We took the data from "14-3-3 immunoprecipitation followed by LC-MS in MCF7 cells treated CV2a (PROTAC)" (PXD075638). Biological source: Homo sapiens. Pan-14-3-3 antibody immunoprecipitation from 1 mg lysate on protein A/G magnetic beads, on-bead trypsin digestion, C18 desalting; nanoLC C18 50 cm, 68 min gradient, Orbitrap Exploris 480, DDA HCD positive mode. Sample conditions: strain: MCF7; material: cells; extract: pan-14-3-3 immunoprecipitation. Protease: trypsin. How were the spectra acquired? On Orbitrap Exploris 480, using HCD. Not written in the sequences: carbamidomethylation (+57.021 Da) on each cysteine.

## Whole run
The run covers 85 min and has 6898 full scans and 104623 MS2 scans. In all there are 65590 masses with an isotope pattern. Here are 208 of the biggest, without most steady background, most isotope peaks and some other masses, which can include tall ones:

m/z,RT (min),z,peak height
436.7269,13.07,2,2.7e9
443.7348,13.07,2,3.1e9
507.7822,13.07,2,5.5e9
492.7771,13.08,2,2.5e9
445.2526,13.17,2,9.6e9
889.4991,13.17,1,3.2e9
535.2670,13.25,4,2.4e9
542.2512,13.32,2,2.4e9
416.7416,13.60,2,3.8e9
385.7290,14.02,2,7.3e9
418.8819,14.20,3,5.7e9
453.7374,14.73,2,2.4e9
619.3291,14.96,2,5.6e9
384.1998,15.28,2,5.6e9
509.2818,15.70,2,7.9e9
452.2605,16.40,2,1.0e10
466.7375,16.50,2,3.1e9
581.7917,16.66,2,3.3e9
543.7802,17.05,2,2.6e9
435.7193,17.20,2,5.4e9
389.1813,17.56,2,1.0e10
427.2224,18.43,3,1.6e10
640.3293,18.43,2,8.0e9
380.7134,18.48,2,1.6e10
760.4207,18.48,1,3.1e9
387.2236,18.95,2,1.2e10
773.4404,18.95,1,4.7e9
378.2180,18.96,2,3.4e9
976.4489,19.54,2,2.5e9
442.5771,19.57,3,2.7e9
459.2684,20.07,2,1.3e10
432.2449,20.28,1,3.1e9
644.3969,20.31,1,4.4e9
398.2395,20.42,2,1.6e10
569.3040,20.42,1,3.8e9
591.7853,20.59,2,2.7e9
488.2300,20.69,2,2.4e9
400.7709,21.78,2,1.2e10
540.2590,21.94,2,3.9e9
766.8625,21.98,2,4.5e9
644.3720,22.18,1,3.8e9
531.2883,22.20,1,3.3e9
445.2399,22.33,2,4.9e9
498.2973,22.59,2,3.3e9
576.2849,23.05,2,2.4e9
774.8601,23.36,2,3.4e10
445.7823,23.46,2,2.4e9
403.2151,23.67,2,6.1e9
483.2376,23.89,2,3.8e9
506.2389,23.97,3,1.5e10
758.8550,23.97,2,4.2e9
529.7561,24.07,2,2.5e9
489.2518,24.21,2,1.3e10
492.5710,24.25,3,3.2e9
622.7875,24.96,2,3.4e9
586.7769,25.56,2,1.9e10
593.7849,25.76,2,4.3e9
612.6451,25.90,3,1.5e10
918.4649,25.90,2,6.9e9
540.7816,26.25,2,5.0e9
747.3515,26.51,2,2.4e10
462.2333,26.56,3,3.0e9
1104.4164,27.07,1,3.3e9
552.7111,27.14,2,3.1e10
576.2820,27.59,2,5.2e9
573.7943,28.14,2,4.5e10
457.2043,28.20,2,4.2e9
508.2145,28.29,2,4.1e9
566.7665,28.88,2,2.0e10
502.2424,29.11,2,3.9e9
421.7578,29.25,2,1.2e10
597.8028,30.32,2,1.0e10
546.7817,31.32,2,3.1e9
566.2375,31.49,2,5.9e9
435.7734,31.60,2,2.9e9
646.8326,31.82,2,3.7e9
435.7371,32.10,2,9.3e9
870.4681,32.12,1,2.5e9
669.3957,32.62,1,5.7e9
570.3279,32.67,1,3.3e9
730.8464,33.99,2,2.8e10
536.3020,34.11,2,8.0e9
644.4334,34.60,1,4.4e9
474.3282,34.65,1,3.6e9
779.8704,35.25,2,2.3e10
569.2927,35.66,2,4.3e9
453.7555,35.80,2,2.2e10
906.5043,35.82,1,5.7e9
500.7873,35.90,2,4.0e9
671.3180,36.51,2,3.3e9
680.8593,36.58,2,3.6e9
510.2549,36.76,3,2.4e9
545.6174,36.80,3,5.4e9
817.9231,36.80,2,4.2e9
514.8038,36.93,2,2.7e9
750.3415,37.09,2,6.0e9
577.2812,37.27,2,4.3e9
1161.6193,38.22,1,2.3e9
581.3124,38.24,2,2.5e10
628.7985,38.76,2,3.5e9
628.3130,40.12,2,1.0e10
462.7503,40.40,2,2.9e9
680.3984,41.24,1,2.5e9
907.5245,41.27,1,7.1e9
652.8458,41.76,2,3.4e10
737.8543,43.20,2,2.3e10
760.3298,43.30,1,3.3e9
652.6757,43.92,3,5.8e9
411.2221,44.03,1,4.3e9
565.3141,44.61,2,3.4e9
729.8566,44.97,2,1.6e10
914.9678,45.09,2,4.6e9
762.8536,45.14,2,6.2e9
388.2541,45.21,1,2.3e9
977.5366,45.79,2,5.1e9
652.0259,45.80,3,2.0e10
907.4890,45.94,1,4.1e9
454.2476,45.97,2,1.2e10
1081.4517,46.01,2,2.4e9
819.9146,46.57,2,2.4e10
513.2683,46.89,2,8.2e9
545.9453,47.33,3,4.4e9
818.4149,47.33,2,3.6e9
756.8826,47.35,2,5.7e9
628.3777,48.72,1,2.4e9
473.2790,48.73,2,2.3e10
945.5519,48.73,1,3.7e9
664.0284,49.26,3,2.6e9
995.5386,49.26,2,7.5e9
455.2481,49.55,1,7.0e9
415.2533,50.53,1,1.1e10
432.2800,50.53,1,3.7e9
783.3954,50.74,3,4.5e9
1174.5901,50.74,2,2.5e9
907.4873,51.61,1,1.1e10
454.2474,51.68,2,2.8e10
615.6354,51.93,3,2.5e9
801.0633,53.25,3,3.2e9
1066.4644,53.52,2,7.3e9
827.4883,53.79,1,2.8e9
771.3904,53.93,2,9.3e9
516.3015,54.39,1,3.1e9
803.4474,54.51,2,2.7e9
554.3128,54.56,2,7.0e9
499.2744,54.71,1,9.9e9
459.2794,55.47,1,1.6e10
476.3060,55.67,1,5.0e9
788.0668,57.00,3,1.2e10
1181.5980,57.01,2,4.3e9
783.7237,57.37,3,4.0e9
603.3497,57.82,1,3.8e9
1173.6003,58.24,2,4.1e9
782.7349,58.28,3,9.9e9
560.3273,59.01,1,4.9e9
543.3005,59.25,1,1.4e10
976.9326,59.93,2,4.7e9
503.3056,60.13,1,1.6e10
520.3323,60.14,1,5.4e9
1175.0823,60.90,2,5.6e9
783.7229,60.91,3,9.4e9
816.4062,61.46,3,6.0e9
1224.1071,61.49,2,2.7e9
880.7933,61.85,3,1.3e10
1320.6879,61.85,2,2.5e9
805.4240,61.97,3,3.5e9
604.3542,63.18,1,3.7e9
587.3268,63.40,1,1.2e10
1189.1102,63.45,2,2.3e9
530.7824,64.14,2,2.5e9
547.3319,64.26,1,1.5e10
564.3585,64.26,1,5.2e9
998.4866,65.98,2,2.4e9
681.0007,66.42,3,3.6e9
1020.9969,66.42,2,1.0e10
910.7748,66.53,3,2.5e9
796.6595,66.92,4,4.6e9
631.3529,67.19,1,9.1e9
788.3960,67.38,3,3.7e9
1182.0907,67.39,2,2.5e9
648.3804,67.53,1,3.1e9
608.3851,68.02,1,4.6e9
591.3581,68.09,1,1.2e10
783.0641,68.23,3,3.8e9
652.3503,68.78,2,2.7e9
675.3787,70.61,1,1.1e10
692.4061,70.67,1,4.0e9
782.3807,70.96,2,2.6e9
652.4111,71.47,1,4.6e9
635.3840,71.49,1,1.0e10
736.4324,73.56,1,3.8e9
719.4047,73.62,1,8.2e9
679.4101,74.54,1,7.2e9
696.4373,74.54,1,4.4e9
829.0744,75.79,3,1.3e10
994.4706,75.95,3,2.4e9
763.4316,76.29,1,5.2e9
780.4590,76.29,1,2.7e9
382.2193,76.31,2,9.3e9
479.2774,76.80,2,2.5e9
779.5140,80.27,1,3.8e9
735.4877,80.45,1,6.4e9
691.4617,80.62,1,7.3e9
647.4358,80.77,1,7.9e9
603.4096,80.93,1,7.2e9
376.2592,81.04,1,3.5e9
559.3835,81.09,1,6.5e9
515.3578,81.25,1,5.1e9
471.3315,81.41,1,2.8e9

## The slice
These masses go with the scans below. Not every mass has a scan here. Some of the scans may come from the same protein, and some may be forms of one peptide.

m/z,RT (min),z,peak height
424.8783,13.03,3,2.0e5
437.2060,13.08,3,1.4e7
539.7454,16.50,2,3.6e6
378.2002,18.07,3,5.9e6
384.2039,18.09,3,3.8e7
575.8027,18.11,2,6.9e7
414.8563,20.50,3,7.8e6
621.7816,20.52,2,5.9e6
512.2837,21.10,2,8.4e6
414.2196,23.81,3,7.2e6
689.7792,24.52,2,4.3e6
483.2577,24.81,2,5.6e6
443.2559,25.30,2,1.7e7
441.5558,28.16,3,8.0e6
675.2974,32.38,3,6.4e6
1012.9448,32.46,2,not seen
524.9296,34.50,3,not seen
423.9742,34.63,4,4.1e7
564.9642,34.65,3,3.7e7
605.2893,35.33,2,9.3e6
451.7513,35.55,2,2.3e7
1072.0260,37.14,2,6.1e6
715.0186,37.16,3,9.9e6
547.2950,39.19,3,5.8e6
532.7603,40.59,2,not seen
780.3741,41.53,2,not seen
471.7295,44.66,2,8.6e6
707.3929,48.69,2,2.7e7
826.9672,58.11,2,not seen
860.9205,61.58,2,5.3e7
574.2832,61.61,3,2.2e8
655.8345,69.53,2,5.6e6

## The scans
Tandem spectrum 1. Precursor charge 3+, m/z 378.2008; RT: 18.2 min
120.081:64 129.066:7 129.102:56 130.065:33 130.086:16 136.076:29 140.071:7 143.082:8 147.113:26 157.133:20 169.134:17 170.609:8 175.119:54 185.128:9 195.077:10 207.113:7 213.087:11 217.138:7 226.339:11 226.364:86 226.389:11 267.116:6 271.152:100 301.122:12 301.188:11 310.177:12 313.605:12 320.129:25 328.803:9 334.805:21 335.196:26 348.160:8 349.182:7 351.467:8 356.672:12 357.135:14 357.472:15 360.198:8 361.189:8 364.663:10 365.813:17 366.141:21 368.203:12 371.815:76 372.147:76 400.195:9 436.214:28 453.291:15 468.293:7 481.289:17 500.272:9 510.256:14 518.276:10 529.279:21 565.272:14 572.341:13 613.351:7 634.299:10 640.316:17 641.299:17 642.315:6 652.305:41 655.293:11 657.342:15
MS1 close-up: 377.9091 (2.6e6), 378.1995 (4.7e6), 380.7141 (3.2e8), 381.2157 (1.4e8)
Annotation: 175.119 (y(1) +R); 349.182 (y(3) +SS); 565.272 (y(5) +FS(-18.01)); 652.305 (y(6) +S); 271.152 (b(3) +RGG); 368.203 (b(4) +P); 481.289 (b(5) +I); 400.195 (y(4)-H2O); 634.299 (y(6)-H2O); 453.291 (a(5)); 120.081 (immonium F)
Top candidate: RGGPISFS(-18.01)SSR (0.50); alternatively RGGPIS(-18.01)FSSSR (0.25)
The fragments leave the site open.
Protein: Myosin-10 (MYH10, P35580), if the peptide is right

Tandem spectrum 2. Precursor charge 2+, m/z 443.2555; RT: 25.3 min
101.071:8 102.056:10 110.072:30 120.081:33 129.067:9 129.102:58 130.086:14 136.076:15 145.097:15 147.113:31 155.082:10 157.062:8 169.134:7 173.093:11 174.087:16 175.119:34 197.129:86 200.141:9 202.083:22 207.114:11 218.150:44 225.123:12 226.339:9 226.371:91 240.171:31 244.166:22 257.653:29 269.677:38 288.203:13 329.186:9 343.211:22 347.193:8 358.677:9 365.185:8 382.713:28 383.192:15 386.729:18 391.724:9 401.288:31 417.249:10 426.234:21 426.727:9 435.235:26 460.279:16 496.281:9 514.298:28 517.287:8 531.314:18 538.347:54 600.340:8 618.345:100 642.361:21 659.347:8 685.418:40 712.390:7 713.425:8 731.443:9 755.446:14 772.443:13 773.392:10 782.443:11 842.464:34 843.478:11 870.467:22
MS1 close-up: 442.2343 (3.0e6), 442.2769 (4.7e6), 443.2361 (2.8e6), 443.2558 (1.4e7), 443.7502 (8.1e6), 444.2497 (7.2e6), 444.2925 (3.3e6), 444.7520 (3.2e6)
Annotation: 147.113 (y(1) +K); 218.150 (y(2) +A); 347.193 (y(3) +E); 460.279 (y(4) +L); 531.314 (y(5) +A); 618.345 (y(6) +S); 155.082 (b(2) +AT(-18.01)); 426.234 (b(5) +ISA); 129.102 (y(1)-H2O); 130.086 (y(1)-NH3); 200.141 (y(2)-H2O); 329.186 (y(3)-H2O); 600.340 (y(6)-H2O); 713.425 (y(7)-H2O); 240.171 (a(3)); 102.056 (immonium E)
Top candidate: AT(-18.01)ISALEAK (0.70); alternatively ATIS(-18.01)ALEAK (0.05)
The fragments leave the site open.
Protein: Myosin-10 (MYH10, P35580), if the peptide is right

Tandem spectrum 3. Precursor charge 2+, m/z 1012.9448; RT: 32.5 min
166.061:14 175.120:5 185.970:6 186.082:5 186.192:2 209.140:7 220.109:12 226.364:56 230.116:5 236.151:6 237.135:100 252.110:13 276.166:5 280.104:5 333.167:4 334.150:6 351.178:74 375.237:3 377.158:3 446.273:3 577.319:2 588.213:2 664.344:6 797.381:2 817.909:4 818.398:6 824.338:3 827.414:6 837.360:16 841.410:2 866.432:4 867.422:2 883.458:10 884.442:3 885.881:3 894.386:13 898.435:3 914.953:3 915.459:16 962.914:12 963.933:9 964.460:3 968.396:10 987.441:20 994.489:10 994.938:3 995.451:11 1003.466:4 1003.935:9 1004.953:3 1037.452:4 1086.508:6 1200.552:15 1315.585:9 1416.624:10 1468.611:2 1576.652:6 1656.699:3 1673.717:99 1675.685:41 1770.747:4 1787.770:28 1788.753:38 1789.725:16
Annotation: 175.120 (y(1) +R); 276.166 (y(2) +T); 375.237 (y(3) +V); 446.273 (y(4) +A); 577.319 (y(5) +M); 664.344 (y(6) +S); 827.414 (y(7) +Y); 987.441 (y(8) +C); 1086.508 (y(9) +V); 1200.552 (y(10) +N); 1315.585 (y(11) +D); 1416.624 (y(12) +T); 1576.652 (y(13) +C); 1673.717 (y(14) +P); 837.360 (y(14)++); 1787.770 (y(15) +N); 894.386 (y(15)++); 962.914 (y(16)++ +H); 237.135 (b(2) +VH); 351.178 (b(3) +N); 824.338 (b(7)); 1037.452 (b(9) +NV); 1656.699 (y(14)-NH3); 1770.747 (y(15)-NH3); 885.881 (y(15)-NH3++); 333.167 (b(3)-H2O); 334.150 (b(3)-NH3); 209.140 (a(2)); 1003.935 (prec-NH3++); 252.110 (internal-HN); 588.213 (internal-PCTDN)
Top candidate: VHNPCTDNVCYSMAVTR isolated at M+1 (0.99)
Protein: Signal-induced proliferation-associated 1-like protein 3 (SIPA1L3, O60292)

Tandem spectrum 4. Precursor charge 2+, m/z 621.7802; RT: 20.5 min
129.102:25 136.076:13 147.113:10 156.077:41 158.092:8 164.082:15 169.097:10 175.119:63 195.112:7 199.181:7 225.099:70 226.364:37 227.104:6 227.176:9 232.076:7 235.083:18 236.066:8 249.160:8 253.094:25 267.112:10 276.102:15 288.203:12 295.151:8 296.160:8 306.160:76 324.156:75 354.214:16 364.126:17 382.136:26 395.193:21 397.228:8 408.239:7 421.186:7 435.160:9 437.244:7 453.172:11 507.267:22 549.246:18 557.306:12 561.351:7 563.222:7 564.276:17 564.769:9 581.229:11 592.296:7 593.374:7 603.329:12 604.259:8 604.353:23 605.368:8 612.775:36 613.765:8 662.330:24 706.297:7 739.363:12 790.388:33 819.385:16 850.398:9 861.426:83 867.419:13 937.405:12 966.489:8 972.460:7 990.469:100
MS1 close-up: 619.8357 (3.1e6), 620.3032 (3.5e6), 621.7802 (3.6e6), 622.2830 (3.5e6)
Annotation: 175.119 (y(1) +R); 306.160 (y(2) +M); 421.186 (y(3) +D); 549.246 (y(4) +Q); 662.330 (y(5) +I); 790.388 (y(6) +Q); 861.426 (y(7) +A); 990.469 (y(8) +E); 253.094 (b(2) +N(+0.98)H); 382.136 (b(3) +E); 453.172 (b(4) +A); 581.229 (b(5) +Q); 937.405 (b(8) +IQD); 158.092 (y(1)-NH3); 972.460 (y(8)-H2O); 235.083 (b(2)-H2O); 236.066 (b(2)-NH3); 364.126 (b(3)-H2O); 435.160 (b(4)-H2O); 563.222 (b(5)-H2O); 225.099 (a(2)); 612.775 (prec-H2O++)
Top candidate: N(+0.98)HEAQIQDMR (0.99)
Protein: Myosin-10 (MYH10, P35580)

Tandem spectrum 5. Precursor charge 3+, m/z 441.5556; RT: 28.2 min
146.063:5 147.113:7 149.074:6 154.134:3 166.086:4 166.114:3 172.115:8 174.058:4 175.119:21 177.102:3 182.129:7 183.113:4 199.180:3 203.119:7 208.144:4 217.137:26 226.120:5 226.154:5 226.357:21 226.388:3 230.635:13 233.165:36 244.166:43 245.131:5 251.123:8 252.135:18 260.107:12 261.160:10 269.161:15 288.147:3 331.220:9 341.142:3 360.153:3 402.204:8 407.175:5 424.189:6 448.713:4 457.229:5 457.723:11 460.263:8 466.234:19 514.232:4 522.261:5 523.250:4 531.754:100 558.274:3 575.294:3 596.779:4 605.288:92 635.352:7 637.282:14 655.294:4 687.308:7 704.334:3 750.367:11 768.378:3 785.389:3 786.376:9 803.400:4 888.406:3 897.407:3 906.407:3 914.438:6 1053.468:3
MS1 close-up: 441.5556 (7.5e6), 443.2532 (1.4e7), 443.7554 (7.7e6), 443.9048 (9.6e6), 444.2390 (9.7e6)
Annotation: 175.119 (y(1) +R); 331.220 (y(2) +R); 166.114 (y(2)++); 460.263 (y(3) +E); 230.635 (y(3)++); 575.294 (y(4) +D); 288.147 (y(4)++); 704.334 (y(5) +E); 803.400 (y(6) +V); 402.204 (y(6)++); 466.234 (y(7)++ +Q); 531.754 (y(8)++ +M); 605.288 (y(9)++ +F); 261.160 (b(2) +IF); 687.308 (y(5)-NH3); 785.389 (y(6)-H2O); 786.376 (y(6)-NH3); 914.438 (y(7)-NH3); 457.229 (y(7)-H2O++); 457.723 (y(7)-NH3++); 596.779 (y(9)-NH3++); 233.165 (a(2)); 260.107 (internal-MQ); 407.175 (internal-FMQ)
Top candidate: IFMQVEDERR (0.99)
Protein: Myosin-10 (MYH10, P35580)

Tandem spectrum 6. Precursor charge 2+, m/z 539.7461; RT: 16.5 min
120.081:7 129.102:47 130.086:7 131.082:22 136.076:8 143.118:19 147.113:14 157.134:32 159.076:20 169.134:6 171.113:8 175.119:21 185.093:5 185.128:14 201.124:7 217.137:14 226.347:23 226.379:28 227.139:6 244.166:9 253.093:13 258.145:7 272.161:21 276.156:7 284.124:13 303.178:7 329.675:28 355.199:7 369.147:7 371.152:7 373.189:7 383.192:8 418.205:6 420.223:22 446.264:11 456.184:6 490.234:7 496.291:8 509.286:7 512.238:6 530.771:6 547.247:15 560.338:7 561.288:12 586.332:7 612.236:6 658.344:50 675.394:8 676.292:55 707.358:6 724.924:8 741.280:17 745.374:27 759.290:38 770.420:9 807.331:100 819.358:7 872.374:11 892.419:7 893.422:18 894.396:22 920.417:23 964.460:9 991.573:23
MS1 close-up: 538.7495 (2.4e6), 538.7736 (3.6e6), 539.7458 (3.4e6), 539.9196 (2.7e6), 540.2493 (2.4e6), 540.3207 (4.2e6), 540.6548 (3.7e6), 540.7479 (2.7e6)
Annotation: 175.119 (y(1) +R); 418.205 (y(3) +NE); 547.247 (y(4) +E); 676.292 (y(5) +E); 807.331 (y(6) +M); 920.417 (y(7) +I); 159.076 (b(2) +SA); 272.161 (b(3) +I); 131.082 (a(2)); 244.166 (a(3))
Top candidate: SAIMEENER (0.99)
Protein: Zinc finger and BTB domain-containing protein 1 (ZBTB1, Q9Y2K1)
Likely interfering peptide: SSGHSSSELSPDAVEK (3+), giving 147.113 (y(1)); 276.156 (y(2)); 446.264 (y(4)); 456.184 (b(5)); 561.288 (y(5)); 658.344 (y(6)); 745.374 (y(7)); 759.290 (b(8)); 872.374 (b(9))

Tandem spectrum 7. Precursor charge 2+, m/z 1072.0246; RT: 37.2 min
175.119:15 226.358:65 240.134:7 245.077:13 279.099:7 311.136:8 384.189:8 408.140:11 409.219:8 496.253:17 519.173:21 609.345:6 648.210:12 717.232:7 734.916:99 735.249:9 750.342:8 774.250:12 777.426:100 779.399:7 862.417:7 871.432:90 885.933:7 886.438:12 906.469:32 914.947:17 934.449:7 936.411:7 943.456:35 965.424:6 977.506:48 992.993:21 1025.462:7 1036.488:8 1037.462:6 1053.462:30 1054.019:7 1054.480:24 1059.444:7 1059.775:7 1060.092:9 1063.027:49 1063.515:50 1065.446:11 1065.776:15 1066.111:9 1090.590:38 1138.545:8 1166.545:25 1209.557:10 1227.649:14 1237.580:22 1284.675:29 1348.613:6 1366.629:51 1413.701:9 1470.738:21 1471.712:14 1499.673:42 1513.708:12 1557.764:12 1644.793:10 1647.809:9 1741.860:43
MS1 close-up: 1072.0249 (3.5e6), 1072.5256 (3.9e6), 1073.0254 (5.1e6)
Annotation: 175.119 (y(1) +R); 409.219 (y(3) +AY); 496.253 (y(4) +S); 777.426 (y(7) +PAL); 906.469 (y(8) +E); 977.506 (y(9) +A); 1090.590 (y(10) +L); 1227.649 (y(11) +H); 1284.675 (y(12) +G); 1413.701 (y(13) +E); 1470.738 (y(14) +G); 1557.764 (y(15) +S); 1644.793 (y(16) +S); 1741.860 (y(17) +P); 871.432 (y(17)++); 914.947 (y(18)++ +S); 943.456 (y(19)++ +G); 992.993 (y(20)++ +V); 1053.462 (b(12)); 1166.545 (b(13) +L); 1237.580 (b(14) +A); 1366.629 (b(15) +E); 1647.809 (b(18) +PAL); 862.417 (y(17)-H2O++); 934.449 (y(19)-H2O++); 240.134 (b(3)-H2O); 384.189 (b(5)-H2O); 1348.613 (b(15)-H2O); 1025.462 (a(12)); 1138.545 (a(13)); 1063.027 (prec-H2O++); 1063.515 (prec-NH3++)
Top candidate: ASVGSPSSGEGHLAEPALSAYR (0.99)
Protein: Signal-induced proliferation-associated 1-like protein 3 (SIPA1L3, O60292)

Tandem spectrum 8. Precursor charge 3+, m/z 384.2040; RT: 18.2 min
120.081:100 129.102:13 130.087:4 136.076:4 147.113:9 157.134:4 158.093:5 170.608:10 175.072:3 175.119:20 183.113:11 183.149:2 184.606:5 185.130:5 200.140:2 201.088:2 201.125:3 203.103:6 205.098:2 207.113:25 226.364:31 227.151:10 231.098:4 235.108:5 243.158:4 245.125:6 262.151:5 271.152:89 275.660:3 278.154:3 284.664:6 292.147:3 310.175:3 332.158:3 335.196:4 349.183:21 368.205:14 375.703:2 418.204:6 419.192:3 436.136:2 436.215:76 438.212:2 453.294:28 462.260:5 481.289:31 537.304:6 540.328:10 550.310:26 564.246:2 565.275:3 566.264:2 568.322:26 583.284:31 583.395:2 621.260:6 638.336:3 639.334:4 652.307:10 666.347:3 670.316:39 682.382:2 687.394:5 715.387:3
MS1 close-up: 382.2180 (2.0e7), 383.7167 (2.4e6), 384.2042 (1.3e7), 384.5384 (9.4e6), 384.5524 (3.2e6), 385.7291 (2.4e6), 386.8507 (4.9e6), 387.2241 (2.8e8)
Annotation: 175.119 (y(1) +R); 262.151 (y(2) +S); 349.183 (y(3) +S); 436.215 (y(4) +S); 583.284 (y(5) +F); 292.147 (y(5)++); 670.316 (y(6) +S); 271.152 (b(3) +RGG); 368.205 (b(4) +P); 184.606 (b(4)++); 481.289 (b(5) +I); 568.322 (b(6) +S); 284.664 (b(6)++); 715.387 (b(7) +F); 158.093 (y(1)-NH3); 245.125 (y(2)-NH3); 332.158 (y(3)-NH3); 418.204 (y(4)-H2O); 419.192 (y(4)-NH3); 565.275 (y(5)-H2O); 652.307 (y(6)-H2O); 550.310 (b(6)-H2O); 275.660 (b(6)-H2O++); 243.158 (a(3)); 453.294 (a(5)); 540.328 (a(6)); 687.394 (a(7)); 175.072 (internal-SS); 183.113 (internal-IS-H2O); 201.125 (internal-IS); 207.113 (internal-SF-CO); 235.108 (internal-SF); 120.081 (immonium F)
Top candidate: RGGPISFSSSR (0.99)
Protein: Myosin-10 (MYH10, P35580)

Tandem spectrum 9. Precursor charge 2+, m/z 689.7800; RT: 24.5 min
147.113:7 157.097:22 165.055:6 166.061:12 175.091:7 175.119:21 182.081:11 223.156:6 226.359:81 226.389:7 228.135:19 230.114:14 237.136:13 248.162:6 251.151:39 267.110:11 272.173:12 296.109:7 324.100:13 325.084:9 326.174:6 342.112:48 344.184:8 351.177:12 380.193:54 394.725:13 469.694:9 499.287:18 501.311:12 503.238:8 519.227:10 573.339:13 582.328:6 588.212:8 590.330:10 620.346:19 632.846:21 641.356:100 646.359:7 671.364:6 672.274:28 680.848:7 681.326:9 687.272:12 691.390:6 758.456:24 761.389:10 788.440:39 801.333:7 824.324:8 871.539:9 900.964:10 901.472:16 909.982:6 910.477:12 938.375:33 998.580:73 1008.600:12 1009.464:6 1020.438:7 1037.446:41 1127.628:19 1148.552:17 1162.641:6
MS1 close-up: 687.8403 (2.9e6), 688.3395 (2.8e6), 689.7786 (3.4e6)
Annotation: 182.081 (y(1) +Y); 342.112 (y(2) +C); 237.136 (b(2) +VH); 351.177 (b(3) +N); 824.324 (b(7)); 938.375 (b(8) +N); 469.694 (b(8)++); 1037.446 (b(9) +V); 519.227 (b(9)++); 324.100 (y(2)-H2O)
Top candidate: VHNPCTDNVCY (0.99)
Protein: Signal-induced proliferation-associated 1-like protein 3 (SIPA1L3, O60292)

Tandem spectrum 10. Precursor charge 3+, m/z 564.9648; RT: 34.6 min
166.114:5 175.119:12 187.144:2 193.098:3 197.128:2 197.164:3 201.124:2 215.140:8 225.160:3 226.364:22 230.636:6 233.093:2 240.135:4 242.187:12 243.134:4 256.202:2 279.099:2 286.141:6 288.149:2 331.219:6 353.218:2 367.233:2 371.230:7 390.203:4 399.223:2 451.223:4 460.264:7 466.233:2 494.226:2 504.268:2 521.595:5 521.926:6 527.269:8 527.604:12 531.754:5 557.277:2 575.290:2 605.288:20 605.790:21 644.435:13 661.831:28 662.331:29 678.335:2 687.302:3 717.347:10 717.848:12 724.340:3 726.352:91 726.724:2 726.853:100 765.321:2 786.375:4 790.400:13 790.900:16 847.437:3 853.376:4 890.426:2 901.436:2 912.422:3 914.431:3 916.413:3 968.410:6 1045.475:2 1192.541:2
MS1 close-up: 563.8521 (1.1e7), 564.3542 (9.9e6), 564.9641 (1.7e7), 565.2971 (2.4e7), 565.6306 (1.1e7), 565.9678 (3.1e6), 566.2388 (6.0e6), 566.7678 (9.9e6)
Relative to scan 5, the neutral mass is about 370.23 Da heavier. The peaks in common include that scan's y(2)++, y(3), y(3)++, y(4), y(4)++, y(7)++, y(8)++ and y(9)++.
Annotation: 175.119 (y(1) +R); 331.219 (y(2) +R); 166.114 (y(2)++); 460.264 (y(3) +E); 230.636 (y(3)++); 575.290 (y(4) +D); 288.149 (y(4)++); 466.233 (y(7)++ +QVE); 531.754 (y(8)++ +M); 605.288 (y(9)++ +F); 661.831 (y(10)++ +I); 726.352 (y(11)++ +E); 790.400 (y(12)++ +K); 527.269 (y(12)+++); 242.187 (b(2) +LK); 371.230 (b(3) +E); 557.277 (y(4)-H2O); 687.302 (y(5)-NH3); 786.375 (y(6)-NH3); 914.431 (y(7)-NH3); 1045.475 (y(8)-NH3); 1192.541 (y(9)-NH3); 717.347 (y(11)-H2O++); 225.160 (b(2)-NH3); 353.218 (b(3)-H2O); 215.140 (internal-EI-CO); 243.134 (internal-EI); 390.203 (internal-EIF); 527.604 (y(12)+++ M+1); 605.790 (y(9)++ M+1); 662.331 (y(10)++ M+1); 717.848 (y(11)-H2O++ M+1); 726.853 (y(11)++ M+1); 790.900 (y(12)++ M+1)
Top candidate: LKEIFMQVEDERR (0.99)
Protein: Myosin-10 (MYH10, P35580)

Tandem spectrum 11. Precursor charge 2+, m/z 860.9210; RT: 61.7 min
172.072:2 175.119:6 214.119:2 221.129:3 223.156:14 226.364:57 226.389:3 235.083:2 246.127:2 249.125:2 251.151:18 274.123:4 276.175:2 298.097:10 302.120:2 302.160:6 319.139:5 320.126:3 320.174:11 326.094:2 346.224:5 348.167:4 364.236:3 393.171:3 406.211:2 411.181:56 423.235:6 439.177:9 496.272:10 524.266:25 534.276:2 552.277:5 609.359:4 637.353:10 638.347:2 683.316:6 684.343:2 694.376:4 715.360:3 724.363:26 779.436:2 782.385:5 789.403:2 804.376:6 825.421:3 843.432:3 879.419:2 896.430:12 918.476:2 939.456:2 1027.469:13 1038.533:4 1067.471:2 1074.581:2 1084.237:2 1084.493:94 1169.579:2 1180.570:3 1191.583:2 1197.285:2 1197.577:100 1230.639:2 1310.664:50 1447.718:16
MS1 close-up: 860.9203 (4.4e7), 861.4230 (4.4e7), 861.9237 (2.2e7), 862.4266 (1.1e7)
Annotation: 175.119 (y(1) +R); 423.235 (y(3) +FT); 552.277 (y(4) +E); 683.316 (y(5) +M); 782.385 (y(6) +V); 896.430 (y(7) +N); 1027.469 (y(8) +M); 1084.493 (y(9) +G); 1197.577 (y(10) +L); 1310.664 (y(11) +L); 1447.718 (y(12) +H); 724.363 (y(12)++); 804.376 (y(13)++ +C); 274.123 (b(2) +LC); 411.181 (b(3) +H); 524.266 (b(4) +L); 637.353 (b(5) +L); 694.376 (b(6) +G); 825.421 (b(7) +M); 939.456 (b(8) +N); 1038.533 (b(9) +V); 406.211 (y(3)-NH3); 1067.471 (y(9)-NH3); 715.360 (y(12)-H2O++); 393.171 (b(3)-H2O); 246.127 (a(2)); 496.272 (a(4)); 609.359 (a(5)); 214.119 (internal-NV); 221.129 (internal-FT-CO); 223.156 (internal-HL-CO); 249.125 (internal-FT); 251.151 (internal-HL); 298.097 (internal-CH); 364.236 (internal-HLL)
Top candidate: LCHLLGMNVMEFTR (0.99)
Protein: Myosin-10 (MYH10, P35580)

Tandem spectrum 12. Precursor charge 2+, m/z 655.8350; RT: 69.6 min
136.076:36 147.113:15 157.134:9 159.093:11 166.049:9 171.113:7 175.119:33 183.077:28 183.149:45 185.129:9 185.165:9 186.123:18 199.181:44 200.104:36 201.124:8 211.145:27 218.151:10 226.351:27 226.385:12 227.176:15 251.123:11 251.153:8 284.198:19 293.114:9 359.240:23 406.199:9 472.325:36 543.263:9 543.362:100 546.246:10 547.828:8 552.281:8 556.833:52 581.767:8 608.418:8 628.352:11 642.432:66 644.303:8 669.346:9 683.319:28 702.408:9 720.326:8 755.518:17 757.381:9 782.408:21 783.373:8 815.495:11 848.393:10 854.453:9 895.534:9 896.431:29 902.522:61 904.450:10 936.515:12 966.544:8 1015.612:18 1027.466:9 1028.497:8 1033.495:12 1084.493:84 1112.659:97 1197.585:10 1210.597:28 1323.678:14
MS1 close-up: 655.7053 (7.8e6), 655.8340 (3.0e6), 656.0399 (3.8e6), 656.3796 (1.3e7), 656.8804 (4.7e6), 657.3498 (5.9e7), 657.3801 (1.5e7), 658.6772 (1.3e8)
Relative to scan 11, the neutral mass is about 410.17 Da lighter. Recurring here: that scan's y(1), y(4), y(5), y(7), y(8), y(9) and y(10). Moved by the same mass: scan 11's b(5) to 227.176 (b(2) here), b(6) to 284.198 (b(3) here), b(9) to 628.352 (b(6) here).
Annotation: 175.119 (y(1) +R); 552.281 (y(4) +EFT); 683.319 (y(5) +M); 896.431 (y(7) +NV); 1027.466 (y(8) +M); 1084.493 (y(9) +G); 1197.585 (y(10) +L); 227.176 (b(2) +LL); 284.198 (b(3) +G); 628.352 (b(6) +MNV); 199.181 (a(2))
Top candidate: LLGMNVMEFTR (0.99)
Protein: Myosin-10 (MYH10, P35580)

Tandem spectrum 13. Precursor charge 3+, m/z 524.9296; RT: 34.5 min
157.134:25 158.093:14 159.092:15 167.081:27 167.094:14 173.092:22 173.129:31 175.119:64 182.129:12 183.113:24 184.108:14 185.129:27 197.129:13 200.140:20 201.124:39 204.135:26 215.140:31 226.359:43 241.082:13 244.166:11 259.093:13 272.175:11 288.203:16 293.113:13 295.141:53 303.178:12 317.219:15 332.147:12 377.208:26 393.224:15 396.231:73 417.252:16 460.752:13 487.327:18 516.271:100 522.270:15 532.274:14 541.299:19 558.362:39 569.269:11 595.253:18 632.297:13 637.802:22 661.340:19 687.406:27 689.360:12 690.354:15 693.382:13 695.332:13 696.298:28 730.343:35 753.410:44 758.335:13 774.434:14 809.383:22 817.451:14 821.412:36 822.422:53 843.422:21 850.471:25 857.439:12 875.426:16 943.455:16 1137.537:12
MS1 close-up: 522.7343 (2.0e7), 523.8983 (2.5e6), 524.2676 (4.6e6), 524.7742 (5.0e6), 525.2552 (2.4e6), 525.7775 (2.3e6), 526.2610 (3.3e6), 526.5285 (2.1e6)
Annotation: no ion series assigned
Top candidate: no confident match

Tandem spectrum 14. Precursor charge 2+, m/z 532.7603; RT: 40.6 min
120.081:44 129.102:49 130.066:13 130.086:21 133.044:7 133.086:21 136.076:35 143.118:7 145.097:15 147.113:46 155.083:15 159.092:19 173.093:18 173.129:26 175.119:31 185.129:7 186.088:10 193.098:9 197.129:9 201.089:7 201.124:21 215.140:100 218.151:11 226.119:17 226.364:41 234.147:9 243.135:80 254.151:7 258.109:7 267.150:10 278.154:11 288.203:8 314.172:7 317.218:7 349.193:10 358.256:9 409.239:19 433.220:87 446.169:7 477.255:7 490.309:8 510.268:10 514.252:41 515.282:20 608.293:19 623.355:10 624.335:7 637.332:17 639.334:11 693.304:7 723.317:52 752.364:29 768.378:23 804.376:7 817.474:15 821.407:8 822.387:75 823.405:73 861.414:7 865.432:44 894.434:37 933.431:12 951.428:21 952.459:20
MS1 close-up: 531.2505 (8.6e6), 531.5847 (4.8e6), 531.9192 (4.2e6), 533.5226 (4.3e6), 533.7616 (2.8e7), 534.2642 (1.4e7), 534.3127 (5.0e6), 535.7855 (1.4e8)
Annotation: 147.113 (y(1) +K); 278.154 (y(2) +M); 349.193 (y(3) +A); 477.255 (y(4) +Q); 608.293 (y(5) +M); 723.317 (y(6) +N(+0.98)); 822.387 (y(7) +V); 951.428 (y(8) +E); 243.135 (b(2) +LE); 129.102 (y(1)-H2O); 130.086 (y(1)-NH3); 215.140 (a(2)); 446.169 (internal-N(+0.98)MQA)
Top candidate: LEVN(+0.98)MQAMK (0.99)
Protein: Myosin-10 (MYH10, P35580)

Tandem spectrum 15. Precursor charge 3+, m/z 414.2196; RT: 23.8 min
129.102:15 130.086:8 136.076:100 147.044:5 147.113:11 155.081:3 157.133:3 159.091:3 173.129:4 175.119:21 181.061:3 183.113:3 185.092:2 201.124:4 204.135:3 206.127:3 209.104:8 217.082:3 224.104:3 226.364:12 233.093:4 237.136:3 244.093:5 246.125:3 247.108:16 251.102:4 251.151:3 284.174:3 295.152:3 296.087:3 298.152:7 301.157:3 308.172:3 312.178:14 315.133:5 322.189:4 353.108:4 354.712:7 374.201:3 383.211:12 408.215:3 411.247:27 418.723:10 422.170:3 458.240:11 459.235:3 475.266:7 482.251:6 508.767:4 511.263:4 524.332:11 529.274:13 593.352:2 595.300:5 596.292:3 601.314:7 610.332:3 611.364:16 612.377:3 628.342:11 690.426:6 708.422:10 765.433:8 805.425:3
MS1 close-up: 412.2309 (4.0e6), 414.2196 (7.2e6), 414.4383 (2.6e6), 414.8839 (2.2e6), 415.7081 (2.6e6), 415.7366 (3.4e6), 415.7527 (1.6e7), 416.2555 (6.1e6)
Annotation: 147.113 (y(1) +K); 284.174 (y(2) +H); 458.240 (y(4) +SS); 529.274 (y(5) +A); 628.342 (y(6) +V); 418.723 (y(8)++ +AH); 475.266 (y(9)++ +L); 129.102 (y(1)-H2O); 130.086 (y(1)-NH3); 511.263 (y(5)-H2O); 610.332 (y(6)-H2O); 374.201 (y(7)-H2O++); 595.300 (b(5)-H2O); 596.292 (b(5)-NH3); 298.152 (b(5)-H2O++); 408.215 (prec-H2O+++); 209.104 (internal-AH); 237.136 (internal-HV); 308.172 (internal-AHV); 322.189 (internal-LAH); 136.076 (immonium Y)
Top candidate: QYLAHVASSHK (0.99)
Protein: Myosin-10 (MYH10, P35580)

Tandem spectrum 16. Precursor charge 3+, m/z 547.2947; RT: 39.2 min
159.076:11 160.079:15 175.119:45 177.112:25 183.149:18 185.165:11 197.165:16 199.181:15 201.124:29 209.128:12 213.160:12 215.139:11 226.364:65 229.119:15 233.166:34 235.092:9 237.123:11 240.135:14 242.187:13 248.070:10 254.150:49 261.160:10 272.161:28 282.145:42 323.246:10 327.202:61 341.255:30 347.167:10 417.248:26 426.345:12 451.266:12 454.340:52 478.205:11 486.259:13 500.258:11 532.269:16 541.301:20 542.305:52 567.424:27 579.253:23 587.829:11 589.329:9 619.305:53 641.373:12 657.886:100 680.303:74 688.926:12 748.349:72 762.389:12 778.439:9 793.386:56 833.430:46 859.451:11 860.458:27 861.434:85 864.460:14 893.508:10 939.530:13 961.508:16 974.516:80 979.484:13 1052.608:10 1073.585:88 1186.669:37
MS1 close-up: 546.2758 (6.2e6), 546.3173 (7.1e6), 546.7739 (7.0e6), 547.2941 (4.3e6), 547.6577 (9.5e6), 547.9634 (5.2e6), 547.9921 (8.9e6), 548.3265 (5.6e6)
Annotation: 175.119 (y(1) +R); 542.305 (y(5)); 641.373 (y(6) +V); 778.439 (y(7) +H); 587.829 (y(10)++ +PLW); 240.135 (b(2) +(-17.03)-QK); 282.145 (b(5)++ +PEP); 500.258 (b(8)++ +LWH)
Top candidate: (-17.03)-QKPEPLWHVPAQAR (0.90)
Protein: Signal-induced proliferation-associated 1-like protein 3 (SIPA1L3, O60292)

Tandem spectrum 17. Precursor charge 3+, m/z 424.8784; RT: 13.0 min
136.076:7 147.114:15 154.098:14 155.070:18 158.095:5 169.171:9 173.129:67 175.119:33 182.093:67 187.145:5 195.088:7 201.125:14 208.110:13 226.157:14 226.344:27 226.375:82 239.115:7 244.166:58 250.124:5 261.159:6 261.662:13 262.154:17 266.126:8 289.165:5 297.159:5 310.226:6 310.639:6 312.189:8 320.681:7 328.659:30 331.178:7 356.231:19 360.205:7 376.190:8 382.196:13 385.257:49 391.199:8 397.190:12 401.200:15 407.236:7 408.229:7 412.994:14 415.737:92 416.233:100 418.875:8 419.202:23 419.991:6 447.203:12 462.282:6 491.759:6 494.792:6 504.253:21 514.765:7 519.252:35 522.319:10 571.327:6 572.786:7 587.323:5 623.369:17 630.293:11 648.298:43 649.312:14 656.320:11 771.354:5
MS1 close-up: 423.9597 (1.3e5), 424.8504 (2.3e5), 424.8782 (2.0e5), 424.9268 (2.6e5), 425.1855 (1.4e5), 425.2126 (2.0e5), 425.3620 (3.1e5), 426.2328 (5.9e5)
Annotation: 175.119 (y(1) +R); 262.154 (y(2) +S); 391.199 (y(3) +E); 519.252 (y(4) +Q); 656.320 (y(5) +H); 328.659 (y(5)++); 397.190 (y(6)++ +H); 504.253 (y(8)++ +TL); 572.786 (y(9)++ +H); 382.196 (y(9)+++); 401.200 (y(10)+++ +G); 266.126 (b(3) +AGH); 158.095 (y(1)-NH3); 418.875 (prec-H2O+++); 419.202 (prec-NH3+++)
Top candidate: AGHTLHHQESR (0.99)
Protein: Plakophilin-2 (PKP2, Q99959)

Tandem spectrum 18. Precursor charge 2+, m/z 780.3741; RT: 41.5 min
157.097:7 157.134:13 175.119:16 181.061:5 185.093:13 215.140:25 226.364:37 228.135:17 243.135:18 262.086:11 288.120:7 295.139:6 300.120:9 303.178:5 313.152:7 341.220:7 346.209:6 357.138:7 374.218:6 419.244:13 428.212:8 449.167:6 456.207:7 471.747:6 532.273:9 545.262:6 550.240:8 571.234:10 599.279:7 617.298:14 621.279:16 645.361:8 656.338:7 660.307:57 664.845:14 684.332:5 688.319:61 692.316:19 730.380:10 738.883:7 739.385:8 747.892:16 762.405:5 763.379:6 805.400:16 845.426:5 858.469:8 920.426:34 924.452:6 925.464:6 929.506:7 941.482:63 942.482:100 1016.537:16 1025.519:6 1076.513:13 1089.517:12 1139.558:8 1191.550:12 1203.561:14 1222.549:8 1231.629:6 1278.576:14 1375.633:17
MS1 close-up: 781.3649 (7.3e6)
Annotation: 175.119 (y(1) +R); 303.178 (y(3) +GA); 550.240 (y(5) +SC); 621.279 (y(6) +A); 692.316 (y(7) +A); 805.400 (y(8) +L); 920.426 (y(9) +D); 1076.513 (y(11) +GV); 1191.550 (y(12) +D); 1278.576 (y(13) +S); 1375.633 (y(14) +P); 688.319 (y(14)++); 157.134 (a(2)); 300.120 (internal-PSD); 357.138 (internal-PSDG); 456.207 (internal-PSDGV); 571.234 (internal-PSDGVD)
Top candidate: AIPSDGVDLAASCGAR (0.90)
Protein: Signal-induced proliferation-associated 1-like protein 3 (SIPA1L3, O60292)

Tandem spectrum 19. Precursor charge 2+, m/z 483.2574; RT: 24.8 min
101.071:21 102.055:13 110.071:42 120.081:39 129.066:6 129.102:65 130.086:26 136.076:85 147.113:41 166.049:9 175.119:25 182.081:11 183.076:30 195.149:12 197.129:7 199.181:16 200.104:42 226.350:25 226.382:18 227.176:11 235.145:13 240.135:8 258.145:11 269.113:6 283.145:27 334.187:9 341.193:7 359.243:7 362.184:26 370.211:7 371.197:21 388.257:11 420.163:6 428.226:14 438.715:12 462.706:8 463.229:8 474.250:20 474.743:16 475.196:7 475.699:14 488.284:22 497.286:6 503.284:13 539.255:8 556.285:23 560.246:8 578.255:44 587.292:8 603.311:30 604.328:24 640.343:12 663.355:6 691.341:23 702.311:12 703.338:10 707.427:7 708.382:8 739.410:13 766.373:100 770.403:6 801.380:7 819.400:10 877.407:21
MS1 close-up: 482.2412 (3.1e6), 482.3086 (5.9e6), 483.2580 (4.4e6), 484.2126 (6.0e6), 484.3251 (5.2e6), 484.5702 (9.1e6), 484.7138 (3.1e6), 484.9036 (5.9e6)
Annotation: 147.113 (y(1) +K); 388.257 (y(3) +LQ); 503.284 (y(4) +D); 604.328 (y(5) +T); 371.197 (y(6)++ +H); 362.184 (b(3) +(-17.03)-QLH); 463.229 (b(4) +T); 578.255 (b(5) +D); 691.341 (b(6) +L); 819.400 (b(7) +Q); 129.102 (y(1)-H2O); 130.086 (y(1)-NH3); 258.145 (y(2)-NH3); 560.246 (b(5)-H2O); 801.380 (b(7)-H2O); 197.129 (a(2)); 334.187 (a(3)); 474.250 (prec-H2O++); 474.743 (prec-NH3++); 101.071 (immonium Q); 110.071 (immonium H)
Top candidate: (-17.03)-QLHTDLQK (0.99)
Protein: Signal-induced proliferation-associated 1-like protein 3 (SIPA1L3, O60292)

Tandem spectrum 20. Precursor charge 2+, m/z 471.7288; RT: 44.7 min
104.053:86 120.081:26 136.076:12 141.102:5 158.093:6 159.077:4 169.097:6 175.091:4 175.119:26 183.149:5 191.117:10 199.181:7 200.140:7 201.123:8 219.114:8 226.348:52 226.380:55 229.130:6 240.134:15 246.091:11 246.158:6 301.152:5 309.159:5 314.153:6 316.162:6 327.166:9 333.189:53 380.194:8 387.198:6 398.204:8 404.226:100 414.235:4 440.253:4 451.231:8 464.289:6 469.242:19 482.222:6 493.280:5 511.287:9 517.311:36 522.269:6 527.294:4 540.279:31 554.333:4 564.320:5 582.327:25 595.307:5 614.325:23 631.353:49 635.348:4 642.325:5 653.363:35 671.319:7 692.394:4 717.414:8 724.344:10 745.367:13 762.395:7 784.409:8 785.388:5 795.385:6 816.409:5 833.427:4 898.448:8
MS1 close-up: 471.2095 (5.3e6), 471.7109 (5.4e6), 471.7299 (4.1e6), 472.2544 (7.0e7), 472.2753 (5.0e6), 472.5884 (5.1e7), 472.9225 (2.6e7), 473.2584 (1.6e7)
Annotation: 175.119 (y(1) +R); 482.222 (y(3) +FC); 595.307 (y(4) +I); 724.344 (y(5) +E); 795.385 (y(6) +A); 398.204 (y(6)++); 219.114 (b(2) +FA); 158.093 (y(1)-NH3); 191.117 (a(2)); 120.081 (immonium F)
Top candidate: FAEIFCR (0.90)
Protein: Signal-induced proliferation-associated 1-like protein 3 (SIPA1L3, O60292)
Likely interfering peptide: IPAASAAAMNLASAR (3+), giving 246.158 (y(2)); 333.189 (y(3)); 404.226 (y(4)); 440.253 (b(5)); 511.287 (b(6)); 517.311 (y(5)); 582.327 (b(7)); 631.353 (y(6)); 653.363 (b(8)); 762.395 (y(7)); 784.409 (b(9)); 898.448 (b(10))

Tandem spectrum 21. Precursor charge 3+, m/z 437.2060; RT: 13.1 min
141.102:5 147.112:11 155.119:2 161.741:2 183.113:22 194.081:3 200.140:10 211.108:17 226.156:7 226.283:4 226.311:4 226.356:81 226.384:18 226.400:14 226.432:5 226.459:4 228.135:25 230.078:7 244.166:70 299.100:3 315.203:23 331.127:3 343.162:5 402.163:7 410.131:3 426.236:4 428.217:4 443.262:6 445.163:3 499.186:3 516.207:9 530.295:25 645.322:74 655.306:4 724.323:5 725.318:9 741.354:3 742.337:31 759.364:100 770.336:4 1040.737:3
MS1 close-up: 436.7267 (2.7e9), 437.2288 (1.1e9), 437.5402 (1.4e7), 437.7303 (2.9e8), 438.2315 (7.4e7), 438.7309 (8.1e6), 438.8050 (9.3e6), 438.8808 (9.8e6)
Annotation: no ion series assigned
Top candidate: not identified
Several fragments fit a peptide of similar m/z: LNDSQAPK (2+), giving 147.112 (y(1)); 228.135 (b(2)); 244.166 (y(2)); 315.203 (y(3)); 343.162 (b(3)); 443.262 (y(4)); 530.295 (y(5)); 645.322 (y(6)); 759.364 (y(7))

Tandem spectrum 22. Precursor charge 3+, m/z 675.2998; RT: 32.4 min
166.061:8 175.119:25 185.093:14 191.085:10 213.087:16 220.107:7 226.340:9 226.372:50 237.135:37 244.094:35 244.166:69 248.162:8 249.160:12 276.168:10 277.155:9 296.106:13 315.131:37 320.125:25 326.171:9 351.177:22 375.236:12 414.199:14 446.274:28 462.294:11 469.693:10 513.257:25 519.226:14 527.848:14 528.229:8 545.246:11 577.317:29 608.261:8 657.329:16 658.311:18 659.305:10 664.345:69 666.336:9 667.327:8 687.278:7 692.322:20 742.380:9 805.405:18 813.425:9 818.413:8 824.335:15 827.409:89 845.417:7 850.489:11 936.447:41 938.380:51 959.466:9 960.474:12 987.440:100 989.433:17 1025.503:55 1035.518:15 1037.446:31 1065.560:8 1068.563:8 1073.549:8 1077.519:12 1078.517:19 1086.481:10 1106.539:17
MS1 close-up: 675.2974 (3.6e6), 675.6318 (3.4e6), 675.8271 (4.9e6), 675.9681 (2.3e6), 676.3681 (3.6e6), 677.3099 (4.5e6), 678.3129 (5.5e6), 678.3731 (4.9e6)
Compared with scan 9, this peptide measures about 645.33 Da heavier. The peaks in common include scan 9's b(2), b(3), b(7), b(8), b(8)++, b(9) and b(9)++. Moved by the same mass: scan 9's y(1) to 827.409 (y(7) here), y(2) to 987.440 (y(8) here).
Annotation: 175.119 (y(1) +R); 276.168 (y(2) +T); 375.236 (y(3) +V); 446.274 (y(4) +A); 577.317 (y(5) +M); 664.345 (y(6) +S); 827.409 (y(7) +Y); 987.440 (y(8) +C); 237.135 (b(2) +VH); 351.177 (b(3) +N); 608.261 (b(5) +PC); 824.335 (b(7) +TD); 938.380 (b(8) +N); 469.693 (b(8)++); 1037.446 (b(9) +V); 519.226 (b(9)++); 687.278 (internal-PCTDNV)
Top candidate: VHNPCTDNVCYSMAVTR (0.99)
Protein: Signal-induced proliferation-associated 1-like protein 3 (SIPA1L3, O60292)

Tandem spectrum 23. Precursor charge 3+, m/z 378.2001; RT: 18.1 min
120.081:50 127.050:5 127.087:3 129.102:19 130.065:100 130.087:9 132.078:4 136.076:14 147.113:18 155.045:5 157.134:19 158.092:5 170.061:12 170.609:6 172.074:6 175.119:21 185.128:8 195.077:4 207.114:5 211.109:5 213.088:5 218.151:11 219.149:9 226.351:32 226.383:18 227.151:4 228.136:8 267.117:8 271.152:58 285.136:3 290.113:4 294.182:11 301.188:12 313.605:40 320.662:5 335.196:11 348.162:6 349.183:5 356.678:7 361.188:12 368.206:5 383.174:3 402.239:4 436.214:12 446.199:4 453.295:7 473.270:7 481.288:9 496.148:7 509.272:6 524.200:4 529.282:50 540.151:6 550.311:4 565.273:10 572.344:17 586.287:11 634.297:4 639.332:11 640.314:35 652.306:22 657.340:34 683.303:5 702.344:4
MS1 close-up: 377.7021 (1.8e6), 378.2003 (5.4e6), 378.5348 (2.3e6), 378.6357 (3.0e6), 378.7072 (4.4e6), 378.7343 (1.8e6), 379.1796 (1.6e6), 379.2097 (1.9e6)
Relative to scan 8, the neutral mass is about 18.01 Da lighter. Recurring here: that scan's b(3), b(4), b(5), y(1), y(3) and y(4). Shifted by that mass: scan 8's b(6) to 550.311, y(6) to 652.306.
Annotation: 175.119 (y(1) +R); 349.183 (y(3) +SS); 436.214 (y(4) +S); 652.306 (y(6) +S(-18.01)F); 271.152 (b(3) +RGG); 368.206 (b(4) +P); 481.288 (b(5) +I); 550.311 (b(6) +S(-18.01)); 158.092 (y(1)-NH3); 565.273 (y(5)-H2O); 634.297 (y(6)-H2O); 453.295 (a(5)); 120.081 (immonium F)
Top candidate: RGGPIS(-18.01)FSSSR (0.80); alternatively RGGPISFS(-18.01)SSR (0.05)
The fragments leave the site open.
Protein: Myosin-10 (MYH10, P35580)

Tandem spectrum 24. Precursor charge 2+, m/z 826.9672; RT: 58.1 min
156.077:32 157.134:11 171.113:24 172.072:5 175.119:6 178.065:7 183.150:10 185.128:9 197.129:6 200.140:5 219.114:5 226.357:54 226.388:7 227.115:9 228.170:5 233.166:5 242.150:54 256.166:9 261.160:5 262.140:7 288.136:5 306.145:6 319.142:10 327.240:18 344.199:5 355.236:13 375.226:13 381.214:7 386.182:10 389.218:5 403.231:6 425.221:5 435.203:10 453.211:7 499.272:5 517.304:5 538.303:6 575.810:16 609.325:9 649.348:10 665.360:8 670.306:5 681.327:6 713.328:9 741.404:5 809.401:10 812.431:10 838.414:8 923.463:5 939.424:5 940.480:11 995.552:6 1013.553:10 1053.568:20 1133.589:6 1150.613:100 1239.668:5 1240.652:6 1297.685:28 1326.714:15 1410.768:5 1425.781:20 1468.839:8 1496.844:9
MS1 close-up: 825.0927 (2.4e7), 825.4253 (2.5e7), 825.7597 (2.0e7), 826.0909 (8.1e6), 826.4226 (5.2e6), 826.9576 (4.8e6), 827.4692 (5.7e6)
Annotation: 381.214 (y(3) +SFK); 665.360 (y(6) +GNI); 812.431 (y(7) +F); 940.480 (y(8) +Q); 1053.568 (y(9) +L); 1239.668 (y(11) +SV); 1326.714 (y(12) +S); 1425.781 (y(13) +V); 228.170 (b(2) +KV); 327.240 (b(3) +V); 923.463 (y(8)-NH3)
Top candidate: KVVSSVLQFGNISFK (0.90)
Protein: Myosin-10 (MYH10, P35580)

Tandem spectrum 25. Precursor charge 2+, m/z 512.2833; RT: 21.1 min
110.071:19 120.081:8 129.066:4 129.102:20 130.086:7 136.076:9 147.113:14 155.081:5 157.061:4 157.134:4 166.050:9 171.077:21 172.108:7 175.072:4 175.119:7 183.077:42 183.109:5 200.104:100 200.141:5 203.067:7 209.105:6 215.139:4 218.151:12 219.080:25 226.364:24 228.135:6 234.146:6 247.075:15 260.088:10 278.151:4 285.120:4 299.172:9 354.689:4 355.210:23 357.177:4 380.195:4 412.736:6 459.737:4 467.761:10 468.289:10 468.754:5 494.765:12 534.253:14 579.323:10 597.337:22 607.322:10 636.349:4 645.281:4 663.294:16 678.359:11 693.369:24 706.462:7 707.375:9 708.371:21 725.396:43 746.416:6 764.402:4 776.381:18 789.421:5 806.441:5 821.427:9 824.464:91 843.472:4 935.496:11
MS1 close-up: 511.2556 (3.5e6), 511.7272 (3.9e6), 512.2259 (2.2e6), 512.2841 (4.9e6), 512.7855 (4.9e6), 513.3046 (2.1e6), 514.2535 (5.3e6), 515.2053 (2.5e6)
Annotation: 147.113 (y(1) +K); 218.151 (y(2) +A); 355.210 (y(3) +H); 468.289 (y(4) +L); 597.337 (y(5) +E); 725.396 (y(6) +Q); 824.464 (y(7) +V); 412.736 (y(7)++); 200.104 (b(2) +AQ); 299.172 (b(3) +V); 129.102 (y(1)-H2O); 130.086 (y(1)-NH3); 200.141 (y(2)-H2O); 579.323 (y(5)-H2O); 708.371 (y(6)-NH3); 354.689 (y(6)-NH3++); 935.496 (y(8)-NH3); 467.761 (y(8)-H2O++); 183.077 (b(2)-NH3); 172.108 (a(2)); 209.105 (internal-HA); 228.135 (internal-QV); 357.177 (internal-VQE); 380.195 (internal-ELH); 110.071 (immonium H)
Top candidate: AQVQELHAK (0.99)
Protein: Myosin-10 (MYH10, P35580)

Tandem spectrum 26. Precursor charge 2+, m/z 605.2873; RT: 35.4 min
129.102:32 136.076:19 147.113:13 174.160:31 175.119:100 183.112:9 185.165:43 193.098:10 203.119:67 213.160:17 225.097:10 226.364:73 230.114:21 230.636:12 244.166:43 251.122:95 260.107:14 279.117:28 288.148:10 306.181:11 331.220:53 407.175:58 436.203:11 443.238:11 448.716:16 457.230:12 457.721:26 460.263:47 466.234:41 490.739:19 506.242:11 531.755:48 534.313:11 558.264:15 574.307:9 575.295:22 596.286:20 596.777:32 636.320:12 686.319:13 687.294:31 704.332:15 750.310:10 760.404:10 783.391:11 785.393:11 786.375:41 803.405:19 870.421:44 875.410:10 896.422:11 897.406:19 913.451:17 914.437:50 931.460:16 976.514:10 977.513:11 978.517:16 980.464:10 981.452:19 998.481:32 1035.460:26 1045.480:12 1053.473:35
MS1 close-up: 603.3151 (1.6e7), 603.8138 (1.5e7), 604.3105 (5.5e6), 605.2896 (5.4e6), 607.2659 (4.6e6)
Compared with scan 5, this peptide measures about 113.08 Da lighter. Recurring here: scan 5's y(2), y(3), y(4), y(4)++, y(5), y(6), y(7)++ and y(8)++.
Annotation: 175.119 (y(1) +R); 331.220 (y(2) +R); 460.263 (y(3) +E); 575.295 (y(4) +D); 288.148 (y(4)++); 704.332 (y(5) +E); 803.405 (y(6) +V); 931.460 (y(7) +Q); 466.234 (y(7)++); 531.755 (y(8)++ +M); 279.117 (b(2) +FM); 407.175 (b(3) +Q); 506.242 (b(4) +V); 750.310 (b(6) +ED); 1035.460 (b(8) +ER); 443.238 (y(3)-NH3); 558.264 (y(4)-NH3); 686.319 (y(5)-H2O); 785.393 (y(6)-H2O); 786.375 (y(6)-NH3); 913.451 (y(7)-H2O); 914.437 (y(7)-NH3); 457.230 (y(7)-H2O++); 457.721 (y(7)-NH3++); 1045.480 (y(8)-NH3); 251.122 (a(2)); 596.286 (prec-H2O++); 596.777 (prec-NH3++); 260.107 (internal-MQ)
Top candidate: FMQVEDERR (0.99)
Protein: Myosin-10 (MYH10, P35580)

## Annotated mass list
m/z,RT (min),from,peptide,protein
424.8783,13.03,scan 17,AGHTLHHQESR,PKP2
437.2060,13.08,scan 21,unknown,-
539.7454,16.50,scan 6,SAIMEENER,ZBTB1
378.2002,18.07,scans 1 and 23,RGGPIS(-18.01)FSSSR (site uncertain),MYH10
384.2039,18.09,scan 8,RGGPISFSSSR,MYH10
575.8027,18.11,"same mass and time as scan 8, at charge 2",RGGPISFSSSR,MYH10
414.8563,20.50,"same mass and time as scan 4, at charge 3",N(+0.98)HEAQIQDMR,MYH10
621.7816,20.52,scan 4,N(+0.98)HEAQIQDMR,MYH10
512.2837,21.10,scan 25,AQVQELHAK,MYH10
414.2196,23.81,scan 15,QYLAHVASSHK,MYH10
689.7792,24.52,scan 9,VHNPCTDNVCY,SIPA1L3
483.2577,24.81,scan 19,(-17.03)-QLHTDLQK,SIPA1L3
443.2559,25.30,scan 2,AT(-18.01)ISALEAK (uncertain),"MYH10, if the peptide is right"
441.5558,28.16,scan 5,IFMQVEDERR,MYH10
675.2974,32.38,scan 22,VHNPCTDNVCYSMAVTR,SIPA1L3
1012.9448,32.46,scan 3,VHNPCTDNVCYSMAVTR isolated at M+1,SIPA1L3
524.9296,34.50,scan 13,unknown,-
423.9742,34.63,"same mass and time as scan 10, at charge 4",LKEIFMQVEDERR,MYH10
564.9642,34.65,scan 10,LKEIFMQVEDERR,MYH10
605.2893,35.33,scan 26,FMQVEDERR,MYH10
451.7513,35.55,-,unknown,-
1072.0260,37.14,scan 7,ASVGSPSSGEGHLAEPALSAYR,SIPA1L3
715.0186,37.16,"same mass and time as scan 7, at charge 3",ASVGSPSSGEGHLAEPALSAYR,SIPA1L3
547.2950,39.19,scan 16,(-17.03)-QKPEPLWHVPAQAR,SIPA1L3
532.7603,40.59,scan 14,LEVN(+0.98)MQAMK,MYH10
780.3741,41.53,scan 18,AIPSDGVDLAASCGAR,SIPA1L3
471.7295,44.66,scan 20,FAEIFCR,SIPA1L3
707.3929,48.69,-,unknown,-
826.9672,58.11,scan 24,KVVSSVLQFGNISFK,MYH10
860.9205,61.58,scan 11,LCHLLGMNVMEFTR,MYH10
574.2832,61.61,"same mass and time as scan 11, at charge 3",LCHLLGMNVMEFTR,MYH10
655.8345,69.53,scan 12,LLGMNVMEFTR,MYH10

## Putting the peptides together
- Scans 3, 7, 9, 16, 18, 19, 20 and 22: 7 peptides of Signal-induced proliferation-associated 1-like protein 3 (SIPA1L3, O60292). These scans cover residues 6-21, 447-468, 753-769, 1218-1231, 1727-1734 and 1770-1776 of its 1781 residues.
- Scans 4, 5, 8, 10, 11, 12, 14, 15, 23, 24, 25 and 26: 11 peptides of Myosin-10 (MYH10, P35580). These scans cover residues 193-203, 348-362, 381-394, 1189-1198, 1259-1267, 1565-1573, 1851-1863 and 1930-1940 of its 1976 residues. Scans 1 and 2 may belong here too.